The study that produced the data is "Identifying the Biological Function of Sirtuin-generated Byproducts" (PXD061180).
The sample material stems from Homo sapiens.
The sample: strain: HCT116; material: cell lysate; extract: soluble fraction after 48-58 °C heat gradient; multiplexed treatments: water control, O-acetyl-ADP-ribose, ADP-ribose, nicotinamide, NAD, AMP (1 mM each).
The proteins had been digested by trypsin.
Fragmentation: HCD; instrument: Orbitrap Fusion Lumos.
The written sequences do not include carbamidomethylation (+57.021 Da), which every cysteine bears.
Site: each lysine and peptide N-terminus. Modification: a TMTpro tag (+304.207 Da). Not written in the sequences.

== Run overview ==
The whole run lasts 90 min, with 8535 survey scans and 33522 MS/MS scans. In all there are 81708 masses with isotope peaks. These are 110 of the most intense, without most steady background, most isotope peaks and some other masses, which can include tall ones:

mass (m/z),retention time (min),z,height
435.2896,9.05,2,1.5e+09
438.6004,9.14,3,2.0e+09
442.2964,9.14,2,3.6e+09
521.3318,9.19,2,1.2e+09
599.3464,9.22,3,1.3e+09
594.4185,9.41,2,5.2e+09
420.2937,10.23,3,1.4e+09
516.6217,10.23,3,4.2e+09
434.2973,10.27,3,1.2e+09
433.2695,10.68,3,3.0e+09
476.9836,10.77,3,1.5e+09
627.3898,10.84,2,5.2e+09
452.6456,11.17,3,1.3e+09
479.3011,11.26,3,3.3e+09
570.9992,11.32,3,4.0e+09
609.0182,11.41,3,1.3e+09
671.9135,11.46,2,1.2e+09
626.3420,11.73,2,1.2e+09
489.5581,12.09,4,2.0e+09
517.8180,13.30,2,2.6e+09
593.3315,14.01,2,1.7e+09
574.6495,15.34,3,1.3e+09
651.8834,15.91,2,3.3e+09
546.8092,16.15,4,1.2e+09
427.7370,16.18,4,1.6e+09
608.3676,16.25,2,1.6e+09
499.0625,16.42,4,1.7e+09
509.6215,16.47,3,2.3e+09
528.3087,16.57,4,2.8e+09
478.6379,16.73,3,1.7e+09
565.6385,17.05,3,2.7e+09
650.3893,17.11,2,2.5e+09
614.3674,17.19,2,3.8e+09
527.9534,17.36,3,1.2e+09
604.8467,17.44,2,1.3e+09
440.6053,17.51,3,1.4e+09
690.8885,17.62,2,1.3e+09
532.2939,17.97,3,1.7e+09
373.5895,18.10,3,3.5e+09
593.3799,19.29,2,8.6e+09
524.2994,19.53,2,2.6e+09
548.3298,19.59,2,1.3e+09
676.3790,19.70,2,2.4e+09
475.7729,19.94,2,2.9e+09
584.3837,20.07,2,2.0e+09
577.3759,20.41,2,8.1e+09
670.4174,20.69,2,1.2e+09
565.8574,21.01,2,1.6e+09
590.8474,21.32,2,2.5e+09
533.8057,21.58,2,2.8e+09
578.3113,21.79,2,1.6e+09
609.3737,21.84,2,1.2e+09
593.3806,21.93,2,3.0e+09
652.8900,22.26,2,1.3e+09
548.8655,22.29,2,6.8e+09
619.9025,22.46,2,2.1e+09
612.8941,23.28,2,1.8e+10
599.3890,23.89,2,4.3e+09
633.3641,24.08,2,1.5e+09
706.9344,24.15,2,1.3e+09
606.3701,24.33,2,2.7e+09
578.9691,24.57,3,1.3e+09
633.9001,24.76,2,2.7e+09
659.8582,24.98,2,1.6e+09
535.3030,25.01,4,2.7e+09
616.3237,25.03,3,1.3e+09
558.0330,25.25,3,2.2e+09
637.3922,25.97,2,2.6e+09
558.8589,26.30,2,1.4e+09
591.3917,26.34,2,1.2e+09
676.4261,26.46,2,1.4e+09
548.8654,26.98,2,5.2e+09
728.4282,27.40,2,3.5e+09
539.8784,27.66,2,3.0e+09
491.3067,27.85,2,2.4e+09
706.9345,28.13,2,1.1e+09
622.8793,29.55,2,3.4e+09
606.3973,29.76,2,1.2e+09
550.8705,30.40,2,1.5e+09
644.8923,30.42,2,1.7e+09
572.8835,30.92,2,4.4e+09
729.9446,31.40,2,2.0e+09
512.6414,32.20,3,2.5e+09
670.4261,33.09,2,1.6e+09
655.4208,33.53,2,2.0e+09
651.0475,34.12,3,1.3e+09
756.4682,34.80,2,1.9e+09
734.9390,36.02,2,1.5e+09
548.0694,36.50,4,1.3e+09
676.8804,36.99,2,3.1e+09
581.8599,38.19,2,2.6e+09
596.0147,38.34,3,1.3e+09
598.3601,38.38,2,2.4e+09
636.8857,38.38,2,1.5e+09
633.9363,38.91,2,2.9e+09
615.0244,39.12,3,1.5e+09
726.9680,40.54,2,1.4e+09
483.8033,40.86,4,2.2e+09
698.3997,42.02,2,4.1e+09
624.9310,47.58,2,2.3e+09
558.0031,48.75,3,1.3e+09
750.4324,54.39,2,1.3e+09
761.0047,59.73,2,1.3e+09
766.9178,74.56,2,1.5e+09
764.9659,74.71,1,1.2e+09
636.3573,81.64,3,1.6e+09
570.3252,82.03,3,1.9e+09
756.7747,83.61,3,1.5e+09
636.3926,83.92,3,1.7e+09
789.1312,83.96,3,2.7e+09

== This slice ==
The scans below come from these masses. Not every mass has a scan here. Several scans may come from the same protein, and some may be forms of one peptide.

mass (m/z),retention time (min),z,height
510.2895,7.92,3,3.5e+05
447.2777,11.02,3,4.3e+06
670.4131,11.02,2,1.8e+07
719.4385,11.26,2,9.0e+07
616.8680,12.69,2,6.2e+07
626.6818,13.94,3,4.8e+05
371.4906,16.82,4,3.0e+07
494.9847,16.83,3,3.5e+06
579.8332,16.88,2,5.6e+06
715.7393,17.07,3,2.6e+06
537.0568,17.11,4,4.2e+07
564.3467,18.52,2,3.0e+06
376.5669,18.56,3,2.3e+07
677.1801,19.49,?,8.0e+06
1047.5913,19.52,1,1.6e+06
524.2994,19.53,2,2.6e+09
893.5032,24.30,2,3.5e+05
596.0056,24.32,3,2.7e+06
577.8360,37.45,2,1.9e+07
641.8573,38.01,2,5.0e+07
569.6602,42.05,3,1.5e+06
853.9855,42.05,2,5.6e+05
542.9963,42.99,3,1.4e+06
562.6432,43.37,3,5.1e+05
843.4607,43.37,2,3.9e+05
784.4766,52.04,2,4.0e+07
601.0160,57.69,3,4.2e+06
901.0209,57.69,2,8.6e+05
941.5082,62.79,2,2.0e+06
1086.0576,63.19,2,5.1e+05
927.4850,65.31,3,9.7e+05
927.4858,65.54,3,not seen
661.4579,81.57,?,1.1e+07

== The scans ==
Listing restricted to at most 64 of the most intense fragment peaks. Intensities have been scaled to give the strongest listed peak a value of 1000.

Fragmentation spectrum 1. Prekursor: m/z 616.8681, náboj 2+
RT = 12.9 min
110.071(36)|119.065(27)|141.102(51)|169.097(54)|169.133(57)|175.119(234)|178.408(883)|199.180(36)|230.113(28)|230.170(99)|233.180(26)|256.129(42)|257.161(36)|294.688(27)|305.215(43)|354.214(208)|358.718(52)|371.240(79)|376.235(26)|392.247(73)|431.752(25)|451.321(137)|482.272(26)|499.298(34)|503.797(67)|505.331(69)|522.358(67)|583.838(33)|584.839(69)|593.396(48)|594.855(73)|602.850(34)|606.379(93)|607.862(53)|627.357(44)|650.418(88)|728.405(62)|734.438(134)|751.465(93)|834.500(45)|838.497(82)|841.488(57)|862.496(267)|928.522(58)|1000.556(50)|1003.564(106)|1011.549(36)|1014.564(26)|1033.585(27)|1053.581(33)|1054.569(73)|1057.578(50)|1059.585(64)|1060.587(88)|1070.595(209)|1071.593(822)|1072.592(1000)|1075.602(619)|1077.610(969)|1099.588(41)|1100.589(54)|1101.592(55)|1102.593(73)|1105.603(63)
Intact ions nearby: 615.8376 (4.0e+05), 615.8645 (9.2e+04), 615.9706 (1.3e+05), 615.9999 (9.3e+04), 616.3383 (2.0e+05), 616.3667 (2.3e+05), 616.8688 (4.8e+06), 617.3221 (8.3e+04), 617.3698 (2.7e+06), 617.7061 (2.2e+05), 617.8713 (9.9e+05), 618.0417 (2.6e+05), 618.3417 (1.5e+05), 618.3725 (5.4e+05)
Best match: SLTQQPVR (99%)
Protein: Secernin-2 (SCRN2, Q96FV2)
Fragment annotation: y1 175.119, y3 371.240, y4 499.298, y5 627.357, y6 728.405, y7 841.488, b1 392.247, b2 505.331, b3 606.379, b4 734.438, b5 862.496, y2-NH3 257.161, y3-NH3 354.214, y4-NH3 482.272, a5 834.500, prec-H2O^2 607.862, whole tag 305.215

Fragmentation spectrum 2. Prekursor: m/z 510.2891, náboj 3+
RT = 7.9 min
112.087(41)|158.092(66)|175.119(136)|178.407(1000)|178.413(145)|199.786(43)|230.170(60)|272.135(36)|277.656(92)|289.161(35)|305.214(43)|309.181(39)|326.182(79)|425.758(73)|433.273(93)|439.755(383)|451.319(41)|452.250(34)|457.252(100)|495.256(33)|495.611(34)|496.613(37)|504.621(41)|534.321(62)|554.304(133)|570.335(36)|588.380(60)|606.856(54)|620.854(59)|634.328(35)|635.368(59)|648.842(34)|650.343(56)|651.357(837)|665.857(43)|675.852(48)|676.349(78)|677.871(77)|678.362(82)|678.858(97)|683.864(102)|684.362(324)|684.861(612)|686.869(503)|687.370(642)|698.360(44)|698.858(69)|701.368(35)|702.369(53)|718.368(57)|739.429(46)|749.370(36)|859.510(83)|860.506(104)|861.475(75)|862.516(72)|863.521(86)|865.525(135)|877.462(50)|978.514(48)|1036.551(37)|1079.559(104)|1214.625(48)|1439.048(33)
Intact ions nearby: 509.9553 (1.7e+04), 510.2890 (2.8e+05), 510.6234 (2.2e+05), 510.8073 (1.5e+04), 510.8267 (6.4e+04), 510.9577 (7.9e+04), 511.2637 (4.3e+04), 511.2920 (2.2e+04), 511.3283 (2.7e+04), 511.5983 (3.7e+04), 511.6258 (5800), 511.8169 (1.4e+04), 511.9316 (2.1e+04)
Best match: QTTSRPPPAGGR (99%)
Protein: Unconventional myosin-Ie (MYO1E, Q12965)
Fragment annotation: y1 175.119, y3 289.161, y5 457.252, y6 554.304, y6^2 277.656, y7 651.357, y7^2 326.182, b1 433.273, b2 534.321, b3 635.368, b5^2 439.755, b9^2 620.854, b11^2 677.871, y1-NH3 158.092, y3-NH3 272.135, y7-NH3 634.328, y9-NH3 877.462, y10-NH3 978.514, y11-NH3 1079.559, b5-NH3 861.475, imm R-NH3 112.087, whole tag 305.214

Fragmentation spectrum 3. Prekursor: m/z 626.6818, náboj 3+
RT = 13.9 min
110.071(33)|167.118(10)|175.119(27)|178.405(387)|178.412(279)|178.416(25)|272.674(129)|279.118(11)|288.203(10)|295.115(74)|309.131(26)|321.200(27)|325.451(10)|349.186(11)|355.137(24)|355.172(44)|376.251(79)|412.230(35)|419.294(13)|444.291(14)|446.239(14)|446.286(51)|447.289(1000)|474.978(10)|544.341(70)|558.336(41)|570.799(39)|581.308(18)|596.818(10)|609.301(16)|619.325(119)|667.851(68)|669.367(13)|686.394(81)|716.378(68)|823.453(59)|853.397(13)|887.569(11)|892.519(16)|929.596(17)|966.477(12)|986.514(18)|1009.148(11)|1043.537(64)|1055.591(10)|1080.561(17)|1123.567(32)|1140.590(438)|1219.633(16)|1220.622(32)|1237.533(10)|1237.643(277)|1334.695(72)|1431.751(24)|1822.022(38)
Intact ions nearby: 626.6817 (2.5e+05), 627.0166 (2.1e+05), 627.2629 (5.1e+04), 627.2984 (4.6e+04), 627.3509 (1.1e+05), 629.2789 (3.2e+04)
Best match: AAPPPPGYHQNGVIR (99%)
Protein: Unconventional myosin-Ie (MYO1E, Q12965)
Fragment annotation: y1 175.119, y2 288.203, y4 444.291, y5 558.336, y6 686.394, y7 823.453, y7^2 412.230, y8 986.514, y9 1043.537, y10 1140.590, y10^2 570.799, y11 1237.643, y11^2 619.325, y12 1334.695, y12^2 667.851, y13 1431.751, y13^2 716.378, b1 376.251, b2 447.289, b3 544.341, b7 892.519, b8 1055.591, y6-NH3 669.367, y10-NH3 1123.567, y11-NH3 1220.622, a2 419.294, int PPPG 349.186, int PPPPG 446.239, int PPPPGY 609.301, imm H 110.071

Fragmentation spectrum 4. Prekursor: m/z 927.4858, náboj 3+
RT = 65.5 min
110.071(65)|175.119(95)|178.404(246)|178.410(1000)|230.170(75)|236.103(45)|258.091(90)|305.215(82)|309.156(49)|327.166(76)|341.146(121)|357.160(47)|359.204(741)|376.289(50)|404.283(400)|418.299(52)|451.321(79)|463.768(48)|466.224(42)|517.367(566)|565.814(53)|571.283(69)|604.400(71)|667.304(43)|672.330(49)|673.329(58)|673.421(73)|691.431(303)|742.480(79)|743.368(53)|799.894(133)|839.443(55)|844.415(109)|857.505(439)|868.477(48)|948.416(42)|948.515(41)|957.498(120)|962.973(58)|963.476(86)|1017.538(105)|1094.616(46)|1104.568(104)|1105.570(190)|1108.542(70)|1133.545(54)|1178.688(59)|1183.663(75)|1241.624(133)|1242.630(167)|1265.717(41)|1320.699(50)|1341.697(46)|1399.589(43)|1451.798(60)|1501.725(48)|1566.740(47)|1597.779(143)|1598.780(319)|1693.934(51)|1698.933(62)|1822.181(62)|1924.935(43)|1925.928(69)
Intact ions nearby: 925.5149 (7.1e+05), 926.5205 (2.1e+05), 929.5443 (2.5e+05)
Best match: VLPQDPTQPCVHFLTATPDPSR (99%)
Protein: Secernin-2 (SCRN2, Q96FV2)
Fragment annotation: y1 175.119, y3 359.204, y5 571.283, y6 672.330, y7 743.368, y8 844.415, y9 957.498, y10 1104.568, y11 1241.624, y14 1597.779, b1 404.283, b2 517.367, b4 742.480, b5 857.505, b8 1183.663, a1 376.289, int PC 258.091, int PTQ-H2O 309.156, int PTQ 327.166, int PQD 341.146, int PCV 357.160, int PQDPTQ 667.304, imm H 110.071, whole tag 305.215, y11 iso1 1242.630

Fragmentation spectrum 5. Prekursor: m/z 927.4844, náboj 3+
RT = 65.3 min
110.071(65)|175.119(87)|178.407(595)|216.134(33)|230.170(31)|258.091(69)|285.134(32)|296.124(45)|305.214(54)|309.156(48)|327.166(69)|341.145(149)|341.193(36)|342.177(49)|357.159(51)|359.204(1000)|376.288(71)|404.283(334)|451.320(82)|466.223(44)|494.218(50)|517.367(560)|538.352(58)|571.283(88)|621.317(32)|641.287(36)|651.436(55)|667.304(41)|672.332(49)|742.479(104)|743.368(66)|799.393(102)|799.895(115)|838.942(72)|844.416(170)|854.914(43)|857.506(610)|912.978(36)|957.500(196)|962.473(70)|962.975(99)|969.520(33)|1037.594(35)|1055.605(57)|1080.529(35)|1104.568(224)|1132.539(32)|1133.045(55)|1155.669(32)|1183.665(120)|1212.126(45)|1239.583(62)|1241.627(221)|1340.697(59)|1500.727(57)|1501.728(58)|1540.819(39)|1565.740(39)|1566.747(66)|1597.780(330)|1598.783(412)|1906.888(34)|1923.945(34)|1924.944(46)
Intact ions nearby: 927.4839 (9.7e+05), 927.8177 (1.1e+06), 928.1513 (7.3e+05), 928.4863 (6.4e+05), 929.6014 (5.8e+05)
Same precursor as scan 4 and at about the same time. The peaks in common include scan 4's y5, y6, y7, y8, y9, y10, y11 and y14.
Best match: VLPQDPTQPCVHFLTATPDPSR (99%)
Protein: Secernin-2 (SCRN2, Q96FV2)
Fragment annotation: y1 175.119, y3 359.204, y5 571.283, y6 672.332, y7 743.368, y8 844.416, y9 957.500, y10 1104.568, y11 1241.627, y11^2 621.317, y12 1340.697, y13 1500.727, y14 1597.780, y14^2 799.393, y17 1923.945, y17^2 962.473, y20^2 1132.539, b1 404.283, b2 517.367, b4 742.479, b5 857.506, b7 1055.605, b8 1183.665, b12^2 838.942, y3-H2O 341.193, y3-NH3 342.177, y15-NH3^2 854.914, b7-H2O 1037.594, a1 376.288, a8 1155.669, int PC 258.091, int HF 285.134, int PTQ-H2O 309.156, int PTQ 327.166, int PQD 341.145, int PCV 357.159, int PCVH 494.218, int PCVHF 641.287, int PQDPTQ 667.304, imm H 110.071, whole tag 305.214, y14^2 iso1 799.895, y17^2 iso1 962.975, y20^2 iso1 1133.045, y13 iso1 1501.728, y14 iso1 1598.783, y17 iso1 1924.944

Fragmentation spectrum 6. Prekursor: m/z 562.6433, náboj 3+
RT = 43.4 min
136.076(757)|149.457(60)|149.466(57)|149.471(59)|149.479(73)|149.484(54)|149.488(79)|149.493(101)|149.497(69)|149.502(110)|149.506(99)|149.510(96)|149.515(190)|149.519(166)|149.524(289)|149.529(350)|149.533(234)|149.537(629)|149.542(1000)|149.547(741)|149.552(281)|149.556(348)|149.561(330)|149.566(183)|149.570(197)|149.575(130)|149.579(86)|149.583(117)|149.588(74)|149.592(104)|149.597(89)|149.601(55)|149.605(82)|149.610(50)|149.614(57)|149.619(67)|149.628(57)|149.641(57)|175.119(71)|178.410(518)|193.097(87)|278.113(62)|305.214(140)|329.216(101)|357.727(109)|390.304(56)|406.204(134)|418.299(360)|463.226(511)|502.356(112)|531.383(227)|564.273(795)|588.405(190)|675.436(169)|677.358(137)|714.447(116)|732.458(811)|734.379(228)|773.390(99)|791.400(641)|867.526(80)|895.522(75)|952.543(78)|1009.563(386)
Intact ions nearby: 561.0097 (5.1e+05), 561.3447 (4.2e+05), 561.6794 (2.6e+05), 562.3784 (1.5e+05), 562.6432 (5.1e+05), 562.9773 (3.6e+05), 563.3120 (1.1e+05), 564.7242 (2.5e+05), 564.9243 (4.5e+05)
Best match: LLGSGYGGLTGGSSR (99%)
Protein: CLIP-associating protein 1 (CLASP1, Q7Z460)
Fragment annotation: y1 175.119, y4 406.204, y5 463.226, y6 564.273, y7 677.358, y8 734.379, y9 791.400, b1 418.299, b2 531.383, b3 588.405, b4 675.436, b5 732.458, b6 895.522, b7 952.543, b8 1009.563, y9-H2O 773.390, b5-H2O 714.447, a1 390.304, a6 867.526, int GYG 278.113, imm Y 136.076, whole tag 305.214

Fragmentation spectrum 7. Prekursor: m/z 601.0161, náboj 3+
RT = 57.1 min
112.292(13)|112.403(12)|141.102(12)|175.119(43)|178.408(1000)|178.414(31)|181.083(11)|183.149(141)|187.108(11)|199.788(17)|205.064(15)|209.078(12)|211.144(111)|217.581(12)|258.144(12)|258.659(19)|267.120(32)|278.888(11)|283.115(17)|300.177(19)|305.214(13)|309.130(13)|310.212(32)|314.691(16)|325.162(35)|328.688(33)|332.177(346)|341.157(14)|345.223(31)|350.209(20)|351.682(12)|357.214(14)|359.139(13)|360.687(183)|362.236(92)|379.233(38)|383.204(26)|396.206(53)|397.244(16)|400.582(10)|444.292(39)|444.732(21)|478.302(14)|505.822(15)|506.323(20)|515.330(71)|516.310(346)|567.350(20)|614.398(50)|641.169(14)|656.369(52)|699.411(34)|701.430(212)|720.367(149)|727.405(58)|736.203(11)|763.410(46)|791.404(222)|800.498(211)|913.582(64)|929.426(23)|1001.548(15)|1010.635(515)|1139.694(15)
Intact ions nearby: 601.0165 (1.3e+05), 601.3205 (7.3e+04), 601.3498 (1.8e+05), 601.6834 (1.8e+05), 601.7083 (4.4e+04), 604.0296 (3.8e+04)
Best match: GPGM(ox)GAPLVSVAVVAR (99%)
Protein: tRNA N6-adenosine threonylcarbamoyltransferase (OSGEP, Q9NPF4)
Fragment annotation: y1 175.119, y3 345.223, y4 444.292, y5 515.330, y6 614.398, y7 701.430, y8 800.498, y9 913.582, y10 1010.635, y10^2 505.822, b1 362.236, b3 516.310, b5 720.367, b6 791.404, b8 1001.548, b5-CH4SO 656.369, b6-CH4SO 727.405, a6 763.410, int PL-CO 183.149, int VS 187.108, int GM(ox) 205.064, int PL 211.144, int SVA 258.144, int PLV 310.212, int VSVA 357.214, int PGM(ox)G 359.139, int PLVS 397.244, int PLVSVA 567.350, whole tag 305.214, y10^2 iso1 506.323

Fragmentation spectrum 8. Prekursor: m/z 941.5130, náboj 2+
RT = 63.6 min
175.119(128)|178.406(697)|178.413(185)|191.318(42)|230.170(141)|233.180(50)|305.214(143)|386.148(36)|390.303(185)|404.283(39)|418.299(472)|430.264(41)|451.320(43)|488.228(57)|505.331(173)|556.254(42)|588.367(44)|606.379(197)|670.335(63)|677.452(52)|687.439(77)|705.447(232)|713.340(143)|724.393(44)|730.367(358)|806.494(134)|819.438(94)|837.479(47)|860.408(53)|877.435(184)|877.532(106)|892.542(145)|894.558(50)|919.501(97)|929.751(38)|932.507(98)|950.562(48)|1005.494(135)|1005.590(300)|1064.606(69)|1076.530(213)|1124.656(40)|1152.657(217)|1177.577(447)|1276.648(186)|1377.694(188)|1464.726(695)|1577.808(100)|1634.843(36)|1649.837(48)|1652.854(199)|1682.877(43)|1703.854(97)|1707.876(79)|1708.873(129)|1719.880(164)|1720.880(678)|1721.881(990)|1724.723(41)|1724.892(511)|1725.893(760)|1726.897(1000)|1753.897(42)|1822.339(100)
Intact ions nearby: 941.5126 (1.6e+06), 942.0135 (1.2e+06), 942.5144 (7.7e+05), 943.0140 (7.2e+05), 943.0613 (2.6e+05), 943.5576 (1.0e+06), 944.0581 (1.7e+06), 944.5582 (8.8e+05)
Best match: LSTVTAQFPGACGLR (99%)
Protein: TAR DNA-binding protein 43 (TARDBP, Q13148)
Fragment annotation: y1 175.119, y7 730.367, y8 877.435, y9 1005.494, y10 1076.530, y11 1177.577, y12 1276.648, y13 1377.694, y14 1464.726, b1 418.299, b2 505.331, b3 606.379, b4 705.447, b5 806.494, b6 877.532, b7 1005.590, b8 1152.657, y4-NH3 488.228, y7-NH3 713.340, y8-NH3 860.408, b3-H2O 588.367, b4-H2O 687.439, b13-NH3 1577.808, a1 390.303, a4 677.452, prec-H2O^2 932.507, int PGAC 386.148, int PGACGL 556.254, whole tag 305.214

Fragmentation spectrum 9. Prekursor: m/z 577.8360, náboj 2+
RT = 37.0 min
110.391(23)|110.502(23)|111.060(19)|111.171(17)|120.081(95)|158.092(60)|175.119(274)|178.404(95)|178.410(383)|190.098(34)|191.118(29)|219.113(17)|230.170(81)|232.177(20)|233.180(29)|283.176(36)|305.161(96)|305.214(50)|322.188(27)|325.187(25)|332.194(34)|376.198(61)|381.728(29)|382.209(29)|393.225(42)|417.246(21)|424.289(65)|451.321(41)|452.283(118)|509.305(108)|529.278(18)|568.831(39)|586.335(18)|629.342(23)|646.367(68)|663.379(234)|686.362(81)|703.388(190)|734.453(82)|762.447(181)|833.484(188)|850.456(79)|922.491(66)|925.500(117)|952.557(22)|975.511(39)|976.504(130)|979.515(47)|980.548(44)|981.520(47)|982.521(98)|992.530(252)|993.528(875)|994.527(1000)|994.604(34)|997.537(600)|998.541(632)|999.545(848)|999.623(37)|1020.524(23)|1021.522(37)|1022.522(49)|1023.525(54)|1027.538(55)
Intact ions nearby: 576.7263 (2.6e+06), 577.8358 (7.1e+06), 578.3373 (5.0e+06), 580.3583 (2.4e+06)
Best match: FGPGVAFR (99%)
Protein: Keratin, type I cytoskeletal 19 (KRT19, P08727) (or a close relative)
Fragment annotation: y1 175.119, y2 322.188, y3 393.225, y6 646.367, y7 703.388, b1 452.283, b2 509.305, b4 663.379, b5 762.447, b6 833.484, b7 980.548, y1-NH3 158.092, y2-NH3 305.161, y3-NH3 376.198, y6-NH3 629.342, y7-NH3 686.362, a1 424.289, a5 734.453, a7 952.557, prec-H2O^2 568.831, int PGVA 325.187, imm F 120.081, whole tag 305.214

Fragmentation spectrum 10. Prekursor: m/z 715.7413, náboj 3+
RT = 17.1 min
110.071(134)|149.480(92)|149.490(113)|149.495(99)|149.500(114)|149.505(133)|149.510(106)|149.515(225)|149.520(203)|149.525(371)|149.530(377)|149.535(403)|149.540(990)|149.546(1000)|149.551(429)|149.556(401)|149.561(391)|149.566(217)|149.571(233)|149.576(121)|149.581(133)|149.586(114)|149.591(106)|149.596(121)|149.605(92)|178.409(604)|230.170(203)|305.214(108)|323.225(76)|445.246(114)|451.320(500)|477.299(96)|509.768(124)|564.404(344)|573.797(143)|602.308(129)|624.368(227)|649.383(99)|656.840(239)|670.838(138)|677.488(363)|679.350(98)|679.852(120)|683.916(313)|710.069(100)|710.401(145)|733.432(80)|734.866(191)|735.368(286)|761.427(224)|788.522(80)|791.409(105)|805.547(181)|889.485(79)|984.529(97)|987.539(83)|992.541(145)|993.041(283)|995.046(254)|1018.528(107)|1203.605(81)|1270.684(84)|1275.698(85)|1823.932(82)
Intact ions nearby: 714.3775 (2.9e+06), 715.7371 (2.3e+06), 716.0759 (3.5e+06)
Best match: TAFHQEQGHQLLK (99%)
Protein: Thiopurine S-methyltransferase (TPMT, P51580)
Fragment annotation: y1 451.320, y2 564.404, y3 677.488, y4 805.547, b2 477.299, b3 624.368, b4 761.427, b5 889.485, b5^2 445.246, b6 1018.528, b6^2 509.768, b7^2 573.797, b8 1203.605, b8^2 602.308, b9^2 670.838, b10^2 734.866, b11^2 791.409, y4-NH3 788.522, a4 733.432, prec-NH3^3 710.069, imm H 110.071, whole tag 305.214, prec-NH3^3 iso1 710.401, b10^2 iso1 735.368

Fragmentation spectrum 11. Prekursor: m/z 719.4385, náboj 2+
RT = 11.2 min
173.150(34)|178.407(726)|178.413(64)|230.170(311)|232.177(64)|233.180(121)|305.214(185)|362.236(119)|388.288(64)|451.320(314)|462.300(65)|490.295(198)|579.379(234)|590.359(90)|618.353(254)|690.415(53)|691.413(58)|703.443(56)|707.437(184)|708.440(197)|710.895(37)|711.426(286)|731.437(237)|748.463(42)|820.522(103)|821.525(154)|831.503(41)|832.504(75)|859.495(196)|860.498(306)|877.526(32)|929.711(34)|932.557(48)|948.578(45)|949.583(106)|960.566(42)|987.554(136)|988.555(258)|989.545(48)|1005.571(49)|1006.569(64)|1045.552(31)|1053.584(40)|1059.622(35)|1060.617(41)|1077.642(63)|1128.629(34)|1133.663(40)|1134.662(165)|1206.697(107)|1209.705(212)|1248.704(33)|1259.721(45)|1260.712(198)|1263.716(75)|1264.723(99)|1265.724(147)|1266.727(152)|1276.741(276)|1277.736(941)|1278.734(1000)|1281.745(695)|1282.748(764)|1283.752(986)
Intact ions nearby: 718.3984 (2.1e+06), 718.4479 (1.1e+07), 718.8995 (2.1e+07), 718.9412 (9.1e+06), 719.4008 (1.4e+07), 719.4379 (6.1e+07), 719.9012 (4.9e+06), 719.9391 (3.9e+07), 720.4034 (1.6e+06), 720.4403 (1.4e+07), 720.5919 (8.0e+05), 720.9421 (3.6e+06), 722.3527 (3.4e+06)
Best match: GQQLQQK (99%)
Protein: Secernin-2 (SCRN2, Q96FV2)
Fragment annotation: y1 451.320, y2 579.379, y3 707.437, y4 820.522, y5 948.578, b1 362.236, b2 490.295, b3 618.353, b4 731.437, b5 859.495, b6 987.554, y3-NH3 690.415, a2 462.300, a3 590.359, a4 703.443, a5 831.503, whole tag 305.214

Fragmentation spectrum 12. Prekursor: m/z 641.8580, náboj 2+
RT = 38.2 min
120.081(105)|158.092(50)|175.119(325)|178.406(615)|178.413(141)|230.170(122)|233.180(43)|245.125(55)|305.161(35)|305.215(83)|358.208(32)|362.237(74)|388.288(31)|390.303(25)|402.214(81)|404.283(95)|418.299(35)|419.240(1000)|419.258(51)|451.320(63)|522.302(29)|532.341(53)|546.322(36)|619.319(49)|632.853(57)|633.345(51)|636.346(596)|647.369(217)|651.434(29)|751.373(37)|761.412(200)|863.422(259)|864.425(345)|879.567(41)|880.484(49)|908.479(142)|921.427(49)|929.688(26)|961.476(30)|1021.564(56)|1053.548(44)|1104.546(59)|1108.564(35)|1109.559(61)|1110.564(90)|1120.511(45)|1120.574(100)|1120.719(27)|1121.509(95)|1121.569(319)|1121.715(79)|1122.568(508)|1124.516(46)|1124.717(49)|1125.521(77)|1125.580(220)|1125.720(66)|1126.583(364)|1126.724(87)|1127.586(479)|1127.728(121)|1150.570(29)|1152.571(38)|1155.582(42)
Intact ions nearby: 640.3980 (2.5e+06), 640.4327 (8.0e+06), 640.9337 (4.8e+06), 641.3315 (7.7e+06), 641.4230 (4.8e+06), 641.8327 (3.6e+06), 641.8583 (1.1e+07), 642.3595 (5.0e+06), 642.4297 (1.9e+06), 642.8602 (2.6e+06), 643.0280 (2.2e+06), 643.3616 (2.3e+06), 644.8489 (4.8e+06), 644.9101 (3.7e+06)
Best match: NIDNFLSR (99%)
Protein: Rho-associated protein kinase 1 (ROCK1, Q13464)
Fragment annotation: y1 175.119, y4 522.302, y5 636.346, y6 751.373, b1 419.258, b2 532.341, b3 647.369, b4 761.412, b5 908.479, b6 1021.564, y1-NH3 158.092, y2-NH3 245.125, y3-NH3 358.208, y5-NH3 619.319, a5 880.484, prec-H2O^2 632.853, prec-NH3^2 633.345, imm F 120.081, whole tag 305.215

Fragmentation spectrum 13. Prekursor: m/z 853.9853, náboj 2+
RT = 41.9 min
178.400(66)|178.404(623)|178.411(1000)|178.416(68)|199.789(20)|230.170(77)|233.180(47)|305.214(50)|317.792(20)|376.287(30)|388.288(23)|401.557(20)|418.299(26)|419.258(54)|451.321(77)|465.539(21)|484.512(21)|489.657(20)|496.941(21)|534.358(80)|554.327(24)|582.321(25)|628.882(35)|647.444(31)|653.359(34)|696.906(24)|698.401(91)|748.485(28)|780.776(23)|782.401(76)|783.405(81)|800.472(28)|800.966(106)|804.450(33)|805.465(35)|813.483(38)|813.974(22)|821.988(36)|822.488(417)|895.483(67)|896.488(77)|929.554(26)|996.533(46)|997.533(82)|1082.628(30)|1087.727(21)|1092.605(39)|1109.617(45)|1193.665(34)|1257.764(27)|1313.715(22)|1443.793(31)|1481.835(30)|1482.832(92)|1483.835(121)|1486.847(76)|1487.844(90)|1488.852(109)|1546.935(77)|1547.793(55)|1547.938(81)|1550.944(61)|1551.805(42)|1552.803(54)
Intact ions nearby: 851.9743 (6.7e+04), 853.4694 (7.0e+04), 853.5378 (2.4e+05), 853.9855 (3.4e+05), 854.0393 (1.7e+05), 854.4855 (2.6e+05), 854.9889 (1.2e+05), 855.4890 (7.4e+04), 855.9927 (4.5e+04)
Best match: NYAELTIM(ox)K (90%)
Protein: CLIP-associating protein 1 (CLASP1, Q7Z460)
Fragment annotation: y1 451.321, b1 419.258, b2 582.321, b3 653.359, b4 782.401, b5 895.483, b6 996.533, b7 1109.617, y2-CH4SO 534.358, y3-CH4SO 647.444, y4-CH4SO 748.485, a2 554.327, prec-CH4SO^2 821.988, whole tag 305.214

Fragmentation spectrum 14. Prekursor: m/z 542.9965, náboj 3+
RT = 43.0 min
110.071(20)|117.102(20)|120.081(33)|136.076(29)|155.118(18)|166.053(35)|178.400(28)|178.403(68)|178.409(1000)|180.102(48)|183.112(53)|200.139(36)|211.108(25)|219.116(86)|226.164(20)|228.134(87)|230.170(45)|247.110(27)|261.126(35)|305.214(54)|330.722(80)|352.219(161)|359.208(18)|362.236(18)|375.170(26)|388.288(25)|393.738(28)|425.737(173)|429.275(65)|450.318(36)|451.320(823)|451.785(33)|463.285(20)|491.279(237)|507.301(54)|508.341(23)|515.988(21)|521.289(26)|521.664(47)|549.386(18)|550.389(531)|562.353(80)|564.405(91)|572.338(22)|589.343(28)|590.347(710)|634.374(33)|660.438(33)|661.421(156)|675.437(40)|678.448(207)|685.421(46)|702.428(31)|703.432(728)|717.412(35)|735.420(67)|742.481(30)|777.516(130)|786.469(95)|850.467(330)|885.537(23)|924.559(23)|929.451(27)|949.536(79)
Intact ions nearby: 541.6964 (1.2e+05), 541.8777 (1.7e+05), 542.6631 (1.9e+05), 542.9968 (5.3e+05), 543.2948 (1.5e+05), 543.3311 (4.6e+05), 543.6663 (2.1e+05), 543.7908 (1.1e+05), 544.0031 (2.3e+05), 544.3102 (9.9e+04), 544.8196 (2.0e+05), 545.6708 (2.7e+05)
Best match: GEVLM(ox)VQVK (99%)
Protein: TAR DNA-binding protein 43 (TARDBP, Q13148)
Fragment annotation: y1 451.320, y1^2 226.164, y2 550.389, y3 678.448, y4 777.516, y5 924.559, b1 362.236, b2 491.279, b3 590.347, b4 703.432, b5 850.467, b6 949.536, y3-H2O 660.438, y3-NH3 661.421, b3-H2O 572.338, b4-H2O 685.421, b5-CH4SO 786.469, b6-CH4SO 885.537, a2 463.285, a3 562.353, a4 675.437, prec-CH4SO^3 521.664, int VQ-CO 200.139, int M(ox)V-CO 219.116, int VQ 228.134, int M(ox)V 247.110, int LM(ox) 261.126, int M(ox)VQ 375.170, whole tag 305.214

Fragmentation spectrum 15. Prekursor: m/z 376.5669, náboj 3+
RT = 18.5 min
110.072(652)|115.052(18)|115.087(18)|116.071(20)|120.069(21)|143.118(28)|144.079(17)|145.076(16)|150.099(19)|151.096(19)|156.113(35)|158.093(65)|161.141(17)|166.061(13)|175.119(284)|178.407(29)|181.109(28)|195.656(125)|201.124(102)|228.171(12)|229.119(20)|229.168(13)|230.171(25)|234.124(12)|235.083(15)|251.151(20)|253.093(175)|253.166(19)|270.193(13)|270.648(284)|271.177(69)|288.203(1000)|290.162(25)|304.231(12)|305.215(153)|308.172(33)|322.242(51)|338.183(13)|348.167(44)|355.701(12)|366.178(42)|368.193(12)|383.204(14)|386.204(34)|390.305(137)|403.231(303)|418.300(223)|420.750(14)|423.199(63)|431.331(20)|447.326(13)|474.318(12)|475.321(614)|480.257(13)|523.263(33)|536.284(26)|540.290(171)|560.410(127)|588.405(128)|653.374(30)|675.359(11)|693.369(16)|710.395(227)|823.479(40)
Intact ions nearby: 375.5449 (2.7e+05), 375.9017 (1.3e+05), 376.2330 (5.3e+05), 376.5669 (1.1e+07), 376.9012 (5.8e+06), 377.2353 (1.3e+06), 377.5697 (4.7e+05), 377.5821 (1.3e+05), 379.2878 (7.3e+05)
Best match: IGLHDLR (99%)
Protein: Multidrug resistance-associated protein 1 (ABCC1, P33527) (or a close relative)
Fragment annotation: y1 175.119, y2 288.203, y3 403.231, y4 540.290, y4^2 270.648, y5 653.374, y6 710.395, y6^2 355.701, b1 418.300, b2 475.321, b3 588.405, b5^2 420.750, y1-NH3 158.093, y2-H2O 270.193, y2-NH3 271.177, y3-NH3 386.204, y4-NH3 523.263, y6-NH3 693.369, a1 390.305, a2 447.326, a3 560.410, int DL-CO 201.124, int DL 229.119, int LH 251.151, int HD 253.093, int GLH 308.172, int LHD 366.178, int GLHD 423.199, imm H 110.072, whole tag 305.215

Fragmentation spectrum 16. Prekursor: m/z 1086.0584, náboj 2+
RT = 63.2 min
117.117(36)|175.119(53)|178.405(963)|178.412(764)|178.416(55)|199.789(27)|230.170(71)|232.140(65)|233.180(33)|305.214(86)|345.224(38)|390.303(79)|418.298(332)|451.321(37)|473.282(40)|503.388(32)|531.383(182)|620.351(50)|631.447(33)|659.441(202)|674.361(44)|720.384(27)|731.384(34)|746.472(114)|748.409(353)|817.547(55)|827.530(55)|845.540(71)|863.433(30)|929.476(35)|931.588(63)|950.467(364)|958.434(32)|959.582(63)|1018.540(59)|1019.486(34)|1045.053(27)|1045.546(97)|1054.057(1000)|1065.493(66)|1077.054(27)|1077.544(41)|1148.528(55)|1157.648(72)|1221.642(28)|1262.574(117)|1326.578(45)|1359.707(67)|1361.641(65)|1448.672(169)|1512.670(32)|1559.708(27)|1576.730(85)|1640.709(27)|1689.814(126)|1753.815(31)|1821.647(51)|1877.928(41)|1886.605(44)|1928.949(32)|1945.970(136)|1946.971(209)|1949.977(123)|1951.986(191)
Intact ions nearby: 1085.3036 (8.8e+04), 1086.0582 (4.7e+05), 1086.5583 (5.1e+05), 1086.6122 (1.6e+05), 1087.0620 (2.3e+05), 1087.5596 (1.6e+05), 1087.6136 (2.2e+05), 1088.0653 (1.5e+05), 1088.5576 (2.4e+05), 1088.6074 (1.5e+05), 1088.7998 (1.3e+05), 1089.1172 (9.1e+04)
Best match: LLQSVNM(ox)DSDQFQLGR (99%)
Protein: Unconventional myosin-Ie (MYO1E, Q12965)
Fragment annotation: y1 175.119, y2 232.140, y3 345.224, y4 473.282, y5 620.351, y6 748.409, y7 863.433, y8 950.467, y9 1065.493, y11 1326.578, y13 1512.670, y15 1753.815, b1 418.298, b2 531.383, b3 659.441, b4 746.472, b5 845.540, b6 959.582, b8 1221.642, y6-NH3 731.384, y10-CH4SO 1148.528, y11-CH4SO 1262.574, y12-CH4SO 1361.641, y13-CH4SO 1448.672, y14-CH4SO 1576.730, y15-CH4SO 1689.814, b5-H2O 827.530, b8-CH4SO 1157.648, b10-CH4SO 1359.707, a1 390.303, a2 503.388, a3 631.447, a5 817.547, a6 931.588, prec-CH4SO^2 1054.057, prec-H2O^2 1077.054, prec-NH3^2 1077.544, whole tag 305.214

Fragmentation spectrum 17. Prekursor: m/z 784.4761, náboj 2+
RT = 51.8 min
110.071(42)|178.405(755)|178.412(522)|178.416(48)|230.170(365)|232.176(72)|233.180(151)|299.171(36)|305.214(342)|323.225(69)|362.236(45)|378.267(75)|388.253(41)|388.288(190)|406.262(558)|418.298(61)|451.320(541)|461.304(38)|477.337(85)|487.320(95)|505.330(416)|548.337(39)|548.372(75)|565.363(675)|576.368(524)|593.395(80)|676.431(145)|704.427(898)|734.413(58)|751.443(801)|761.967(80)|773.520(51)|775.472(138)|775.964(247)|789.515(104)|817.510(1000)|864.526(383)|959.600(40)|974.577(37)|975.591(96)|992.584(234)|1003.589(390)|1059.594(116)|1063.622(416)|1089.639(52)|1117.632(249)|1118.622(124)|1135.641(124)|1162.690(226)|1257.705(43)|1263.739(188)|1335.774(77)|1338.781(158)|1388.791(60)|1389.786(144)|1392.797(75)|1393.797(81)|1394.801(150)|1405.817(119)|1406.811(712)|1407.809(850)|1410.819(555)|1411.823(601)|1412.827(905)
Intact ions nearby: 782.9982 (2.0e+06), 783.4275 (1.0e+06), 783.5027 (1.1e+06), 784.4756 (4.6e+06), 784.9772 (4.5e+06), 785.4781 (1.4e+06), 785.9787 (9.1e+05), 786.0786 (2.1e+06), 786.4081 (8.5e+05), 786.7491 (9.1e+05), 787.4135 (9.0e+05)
Best match: TVAQLWNK (99%)
Protein: tRNA N6-adenosine threonylcarbamoyltransferase (OSGEP, Q9NPF4)
Fragment annotation: y1 451.320, y2 565.363, y3 751.443, y4 864.526, y5 992.584, y6 1063.622, y7 1162.690, b1 406.262, b2 505.330, b3 576.368, b4 704.427, b5 817.510, b6 1003.589, b7 1117.632, y2-NH3 548.337, y3-NH3 734.413, b2-H2O 487.320, a1 378.267, a2 477.337, a3 548.372, a4 676.431, a5 789.515, a6 975.591, a7 1089.639, prec-H2O^2 775.472, prec-NH3^2 775.964, int VAQ 299.171, whole tag 305.214

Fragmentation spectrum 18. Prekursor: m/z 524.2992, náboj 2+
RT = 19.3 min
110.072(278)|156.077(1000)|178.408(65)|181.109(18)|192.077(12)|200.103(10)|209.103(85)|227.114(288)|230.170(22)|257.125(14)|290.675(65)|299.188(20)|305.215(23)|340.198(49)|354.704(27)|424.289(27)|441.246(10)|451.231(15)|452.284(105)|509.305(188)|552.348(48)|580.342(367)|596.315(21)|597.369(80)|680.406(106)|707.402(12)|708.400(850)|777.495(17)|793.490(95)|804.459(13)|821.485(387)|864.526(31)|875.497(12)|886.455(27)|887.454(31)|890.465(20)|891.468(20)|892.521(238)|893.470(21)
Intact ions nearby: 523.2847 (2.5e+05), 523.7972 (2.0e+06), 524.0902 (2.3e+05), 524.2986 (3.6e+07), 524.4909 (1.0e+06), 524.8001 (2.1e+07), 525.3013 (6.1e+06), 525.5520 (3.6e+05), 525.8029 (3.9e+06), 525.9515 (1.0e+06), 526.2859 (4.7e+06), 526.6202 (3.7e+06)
Best match: FGAQLAH (99%)
Protein: Keratin, type I cytoskeletal 19 (KRT19, P08727) (or a close relative)
Fragment annotation: y1 156.077, y2 227.114, y3 340.198, y6 596.315, b1 452.284, b2 509.305, b3 580.342, b4 708.400, b5 821.485, b6 892.521, y2-H2O 209.103, y4-NH3 451.231, b5-NH3 804.459, b6-NH3 875.497, a1 424.289, a3 552.348, a4 680.406, a5 793.490, a6 864.526, int AQ 200.103, int GAQ 257.125, imm H 110.072, whole tag 305.215

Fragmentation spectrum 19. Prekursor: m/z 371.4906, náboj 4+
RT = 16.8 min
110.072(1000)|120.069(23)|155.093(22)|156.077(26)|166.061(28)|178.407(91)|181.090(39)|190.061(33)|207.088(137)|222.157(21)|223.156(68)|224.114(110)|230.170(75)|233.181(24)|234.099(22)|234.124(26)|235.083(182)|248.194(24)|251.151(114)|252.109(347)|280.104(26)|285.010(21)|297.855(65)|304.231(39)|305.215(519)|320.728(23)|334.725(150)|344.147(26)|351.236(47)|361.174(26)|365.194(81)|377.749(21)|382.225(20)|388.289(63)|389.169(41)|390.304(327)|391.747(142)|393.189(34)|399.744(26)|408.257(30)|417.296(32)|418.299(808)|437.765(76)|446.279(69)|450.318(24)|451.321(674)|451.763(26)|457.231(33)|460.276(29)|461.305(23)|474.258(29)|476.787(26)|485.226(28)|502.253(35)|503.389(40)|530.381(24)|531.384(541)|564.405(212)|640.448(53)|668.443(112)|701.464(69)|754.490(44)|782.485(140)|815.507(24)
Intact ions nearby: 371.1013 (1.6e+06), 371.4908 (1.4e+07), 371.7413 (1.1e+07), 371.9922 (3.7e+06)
Best match: LLHNHLK (99%)
Protein: CLIP-associating protein 1 (CLASP1, Q7Z460)
Fragment annotation: y1 451.321, y2 564.405, y3 701.464, y3^2 351.236, y4 815.507, y4^2 408.257, y5^2 476.787, b1 418.299, b2 531.384, b3 668.443, b3^2 334.725, b4 782.485, b4^2 391.747, b5^2 460.276, y4-NH3^2 399.744, b5-NH3^2 451.763, a1 390.304, a2 503.389, a3 640.448, a4 754.490, int LH-CO 223.156, int HN-CO 224.114, int LH 251.151, int HN 252.109, int LHN 365.194, int HNH 389.169, int LHNH 502.253, imm H 110.072, whole tag 305.215

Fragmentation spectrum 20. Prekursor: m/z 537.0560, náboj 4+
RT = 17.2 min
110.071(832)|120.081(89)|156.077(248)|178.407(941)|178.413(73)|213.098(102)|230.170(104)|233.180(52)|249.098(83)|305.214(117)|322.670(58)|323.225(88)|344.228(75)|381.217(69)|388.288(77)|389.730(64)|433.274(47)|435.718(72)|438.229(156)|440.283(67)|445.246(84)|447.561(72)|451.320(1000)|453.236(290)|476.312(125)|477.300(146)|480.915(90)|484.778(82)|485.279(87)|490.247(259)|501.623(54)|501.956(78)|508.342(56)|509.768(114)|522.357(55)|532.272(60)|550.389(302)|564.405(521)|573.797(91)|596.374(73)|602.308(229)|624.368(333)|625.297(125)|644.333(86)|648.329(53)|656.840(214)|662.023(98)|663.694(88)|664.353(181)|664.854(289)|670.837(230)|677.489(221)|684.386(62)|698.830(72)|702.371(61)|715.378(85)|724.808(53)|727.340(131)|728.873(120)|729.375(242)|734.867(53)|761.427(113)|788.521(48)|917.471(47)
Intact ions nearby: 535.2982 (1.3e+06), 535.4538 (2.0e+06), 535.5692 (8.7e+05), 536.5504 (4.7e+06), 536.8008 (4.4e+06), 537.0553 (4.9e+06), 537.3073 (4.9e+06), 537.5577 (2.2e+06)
The same neutral mass as scan 10, in a different charge state and at about the same time. Recurring here: scan 10's b6^2, b7^2, b8^2, b9^2, b10^2, y1, y2 and y3.
Best match: TAFHQEQGHQLLK (99%)
Protein: Thiopurine S-methyltransferase (TPMT, P51580)
Fragment annotation: y1 451.320, y2 564.405, y3 677.489, b2 477.300, b3 624.368, b4 761.427, b4^2 381.217, b5^2 445.246, b6^2 509.768, b7^2 573.797, b8^2 602.308, b9^2 670.837, b9^3 447.561, b10^2 734.867, b10^3 490.247, y4-NH3 788.521, y9-NH3^2 684.386, a3 596.374, imm H 110.071, imm F 120.081, whole tag 305.214

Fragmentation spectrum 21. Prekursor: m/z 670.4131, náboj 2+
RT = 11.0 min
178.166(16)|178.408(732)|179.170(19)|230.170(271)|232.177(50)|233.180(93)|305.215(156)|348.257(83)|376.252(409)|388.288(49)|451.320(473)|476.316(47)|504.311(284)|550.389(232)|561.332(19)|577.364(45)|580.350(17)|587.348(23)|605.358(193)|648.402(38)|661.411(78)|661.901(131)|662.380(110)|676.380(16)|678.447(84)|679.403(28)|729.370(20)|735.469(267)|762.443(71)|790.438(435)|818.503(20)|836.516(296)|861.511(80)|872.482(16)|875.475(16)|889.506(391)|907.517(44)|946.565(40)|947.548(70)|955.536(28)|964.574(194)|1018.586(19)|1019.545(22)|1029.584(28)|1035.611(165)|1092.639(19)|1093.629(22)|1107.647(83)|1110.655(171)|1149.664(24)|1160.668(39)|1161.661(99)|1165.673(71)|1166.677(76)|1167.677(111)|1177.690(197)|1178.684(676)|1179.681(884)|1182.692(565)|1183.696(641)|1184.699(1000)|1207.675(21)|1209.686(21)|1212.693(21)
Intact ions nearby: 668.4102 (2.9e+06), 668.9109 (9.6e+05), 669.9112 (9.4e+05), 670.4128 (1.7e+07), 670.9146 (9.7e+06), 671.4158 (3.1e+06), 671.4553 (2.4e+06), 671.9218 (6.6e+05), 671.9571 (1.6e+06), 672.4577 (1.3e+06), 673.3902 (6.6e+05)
Best match: AQTGQVK (99%)
Protein: Multidrug resistance-associated protein 1 (ABCC1, P33527)
Fragment annotation: y1 451.320, y2 550.389, y3 678.447, y4 735.469, y5 836.516, y6 964.574, b1 376.252, b2 504.311, b3 605.358, b4 662.380, b5 790.438, b6 889.506, y5-H2O 818.503, y6-H2O 946.565, y6-NH3 947.548, b3-H2O 587.348, b6-NH3 872.482, a1 348.257, a2 476.316, a3 577.364, a5 762.443, a6 861.511, prec-H2O^2 661.411, prec-NH3^2 661.901, whole tag 305.215

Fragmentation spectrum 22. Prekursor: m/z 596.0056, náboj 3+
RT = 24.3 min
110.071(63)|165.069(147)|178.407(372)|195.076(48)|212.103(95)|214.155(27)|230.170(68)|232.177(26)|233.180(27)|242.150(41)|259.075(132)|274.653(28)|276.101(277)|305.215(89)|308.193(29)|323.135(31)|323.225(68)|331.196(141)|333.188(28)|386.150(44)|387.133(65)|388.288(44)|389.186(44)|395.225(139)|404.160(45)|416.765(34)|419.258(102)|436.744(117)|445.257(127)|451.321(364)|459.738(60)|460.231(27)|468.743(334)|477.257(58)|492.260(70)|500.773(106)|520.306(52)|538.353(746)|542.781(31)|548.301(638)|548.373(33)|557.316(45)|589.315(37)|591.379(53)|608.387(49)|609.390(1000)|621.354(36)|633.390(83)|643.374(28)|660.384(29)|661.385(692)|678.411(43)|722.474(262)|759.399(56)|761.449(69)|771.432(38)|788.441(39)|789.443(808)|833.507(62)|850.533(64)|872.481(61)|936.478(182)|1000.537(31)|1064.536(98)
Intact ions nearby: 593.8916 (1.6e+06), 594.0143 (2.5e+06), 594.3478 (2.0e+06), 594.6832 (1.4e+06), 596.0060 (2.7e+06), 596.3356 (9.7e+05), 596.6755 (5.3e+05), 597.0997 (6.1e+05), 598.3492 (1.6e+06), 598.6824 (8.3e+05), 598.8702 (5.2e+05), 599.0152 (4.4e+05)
Best match: NELQM(ox)QLASK (99%)
Protein: Rho-associated protein kinase 1 (ROCK1, Q13464)
Fragment annotation: y1 451.321, y2 538.353, y3 609.390, y4 722.474, y5 850.533, b1 419.258, b2 548.301, b3 661.385, b4 789.443, b5 936.478, b6 1064.536, y3-H2O 591.379, y5-NH3 833.507, y5-H2O^2 416.765, b3-H2O 643.374, b4-H2O 771.432, b5-CH4SO 872.481, b6-CH4SO 1000.537, a2 520.306, a3 633.390, a4 761.449, int LQ-CO 214.155, int LQ 242.150, int QM(ox) 276.101, int LQM(ox) 389.186, int QM(ox)Q 404.160, whole tag 305.215

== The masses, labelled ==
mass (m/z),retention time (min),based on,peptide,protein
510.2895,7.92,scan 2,QTTSRPPPAGGR,MYO1E
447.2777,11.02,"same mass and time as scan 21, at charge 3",AQTGQVK,ABCC1
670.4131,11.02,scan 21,AQTGQVK,ABCC1
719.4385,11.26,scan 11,GQQLQQK,SCRN2
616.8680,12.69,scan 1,SLTQQPVR,SCRN2
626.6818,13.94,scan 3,AAPPPPGYHQNGVIR,MYO1E
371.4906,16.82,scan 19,LLHNHLK,CLASP1
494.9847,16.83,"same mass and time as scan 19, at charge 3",LLHNHLK,CLASP1
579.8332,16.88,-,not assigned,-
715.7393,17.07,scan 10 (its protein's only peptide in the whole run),TAFHQEQGHQLLK,TPMT (rests on one peptide)
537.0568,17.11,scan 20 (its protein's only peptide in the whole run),TAFHQEQGHQLLK,TPMT (rests on one peptide)
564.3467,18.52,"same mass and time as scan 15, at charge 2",IGLHDLR,ABCC1 (or a close relative)
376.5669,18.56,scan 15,IGLHDLR,ABCC1 (or a close relative)
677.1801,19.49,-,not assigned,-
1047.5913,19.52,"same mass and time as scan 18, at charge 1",FGAQLAH,KRT19 (or a close relative)
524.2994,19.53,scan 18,FGAQLAH,KRT19 (or a close relative)
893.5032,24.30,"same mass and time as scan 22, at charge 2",NELQM(ox)QLASK,ROCK1
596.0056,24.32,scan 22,NELQM(ox)QLASK,ROCK1
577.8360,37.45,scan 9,FGPGVAFR,KRT19 (or a close relative)
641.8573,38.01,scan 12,NIDNFLSR,ROCK1
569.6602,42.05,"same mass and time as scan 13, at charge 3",NYAELTIM(ox)K,CLASP1
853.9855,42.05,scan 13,NYAELTIM(ox)K,CLASP1
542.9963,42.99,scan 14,GEVLM(ox)VQVK,TARDBP
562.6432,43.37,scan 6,LLGSGYGGLTGGSSR,CLASP1
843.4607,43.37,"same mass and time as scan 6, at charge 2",LLGSGYGGLTGGSSR,CLASP1
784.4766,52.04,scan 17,TVAQLWNK,OSGEP
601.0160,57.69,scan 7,GPGM(ox)GAPLVSVAVVAR,OSGEP
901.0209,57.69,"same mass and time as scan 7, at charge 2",GPGM(ox)GAPLVSVAVVAR,OSGEP
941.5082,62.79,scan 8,LSTVTAQFPGACGLR,TARDBP
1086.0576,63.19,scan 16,LLQSVNM(ox)DSDQFQLGR,MYO1E
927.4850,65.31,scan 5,VLPQDPTQPCVHFLTATPDPSR,SCRN2
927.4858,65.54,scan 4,VLPQDPTQPCVHFLTATPDPSR,SCRN2
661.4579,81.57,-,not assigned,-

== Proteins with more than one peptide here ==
- Scans 1, 4, 5 and 11: 3 peptides of Secernin-2 (SCRN2, Q96FV2). These scans cover residues 231-238, 292-313 and 376-382 of its 425 residues.
- Scans 2, 3 and 16: 3 peptides of Unconventional myosin-Ie (MYO1E, Q12965). These scans cover residues 658-673, 954-968 and 1031-1042 of its 1108 residues.
- Scans 6, 13 and 19: 3 peptides of CLIP-associating protein 1 (CLASP1, Q7Z460). These scans cover residues 692-706, 1076-1082 and 1383-1391 of its 1538 residues.
- Scans 7 and 17: 2 peptides of tRNA N6-adenosine threonylcarbamoyltransferase (OSGEP, Q9NPF4). These scans cover residues 79-102 of its 335 residues.
- Scans 8 and 14: 2 peptides of TAR DNA-binding protein 43 (TARDBP, Q13148). These scans cover residues 28-42 and 128-136 of its 414 residues.
- Scans 9 and 18: 2 peptides of Keratin, type I cytoskeletal 19 (KRT19, P08727). These scans cover residues 25-32 and 331-337 of its 400 residues.
- Scans 12 and 22: 2 peptides of Rho-associated protein kinase 1 (ROCK1, Q13464). These scans cover residues 51-58 and 1074-1083 of its 1354 residues.
- Scans 15 and 21: 2 peptides of Multidrug resistance-associated protein 1 (ABCC1, P33527). These scans cover residues 953-959 and 1361-1367 of its 1531 residues. 1 of the peptides could also come from a close relative.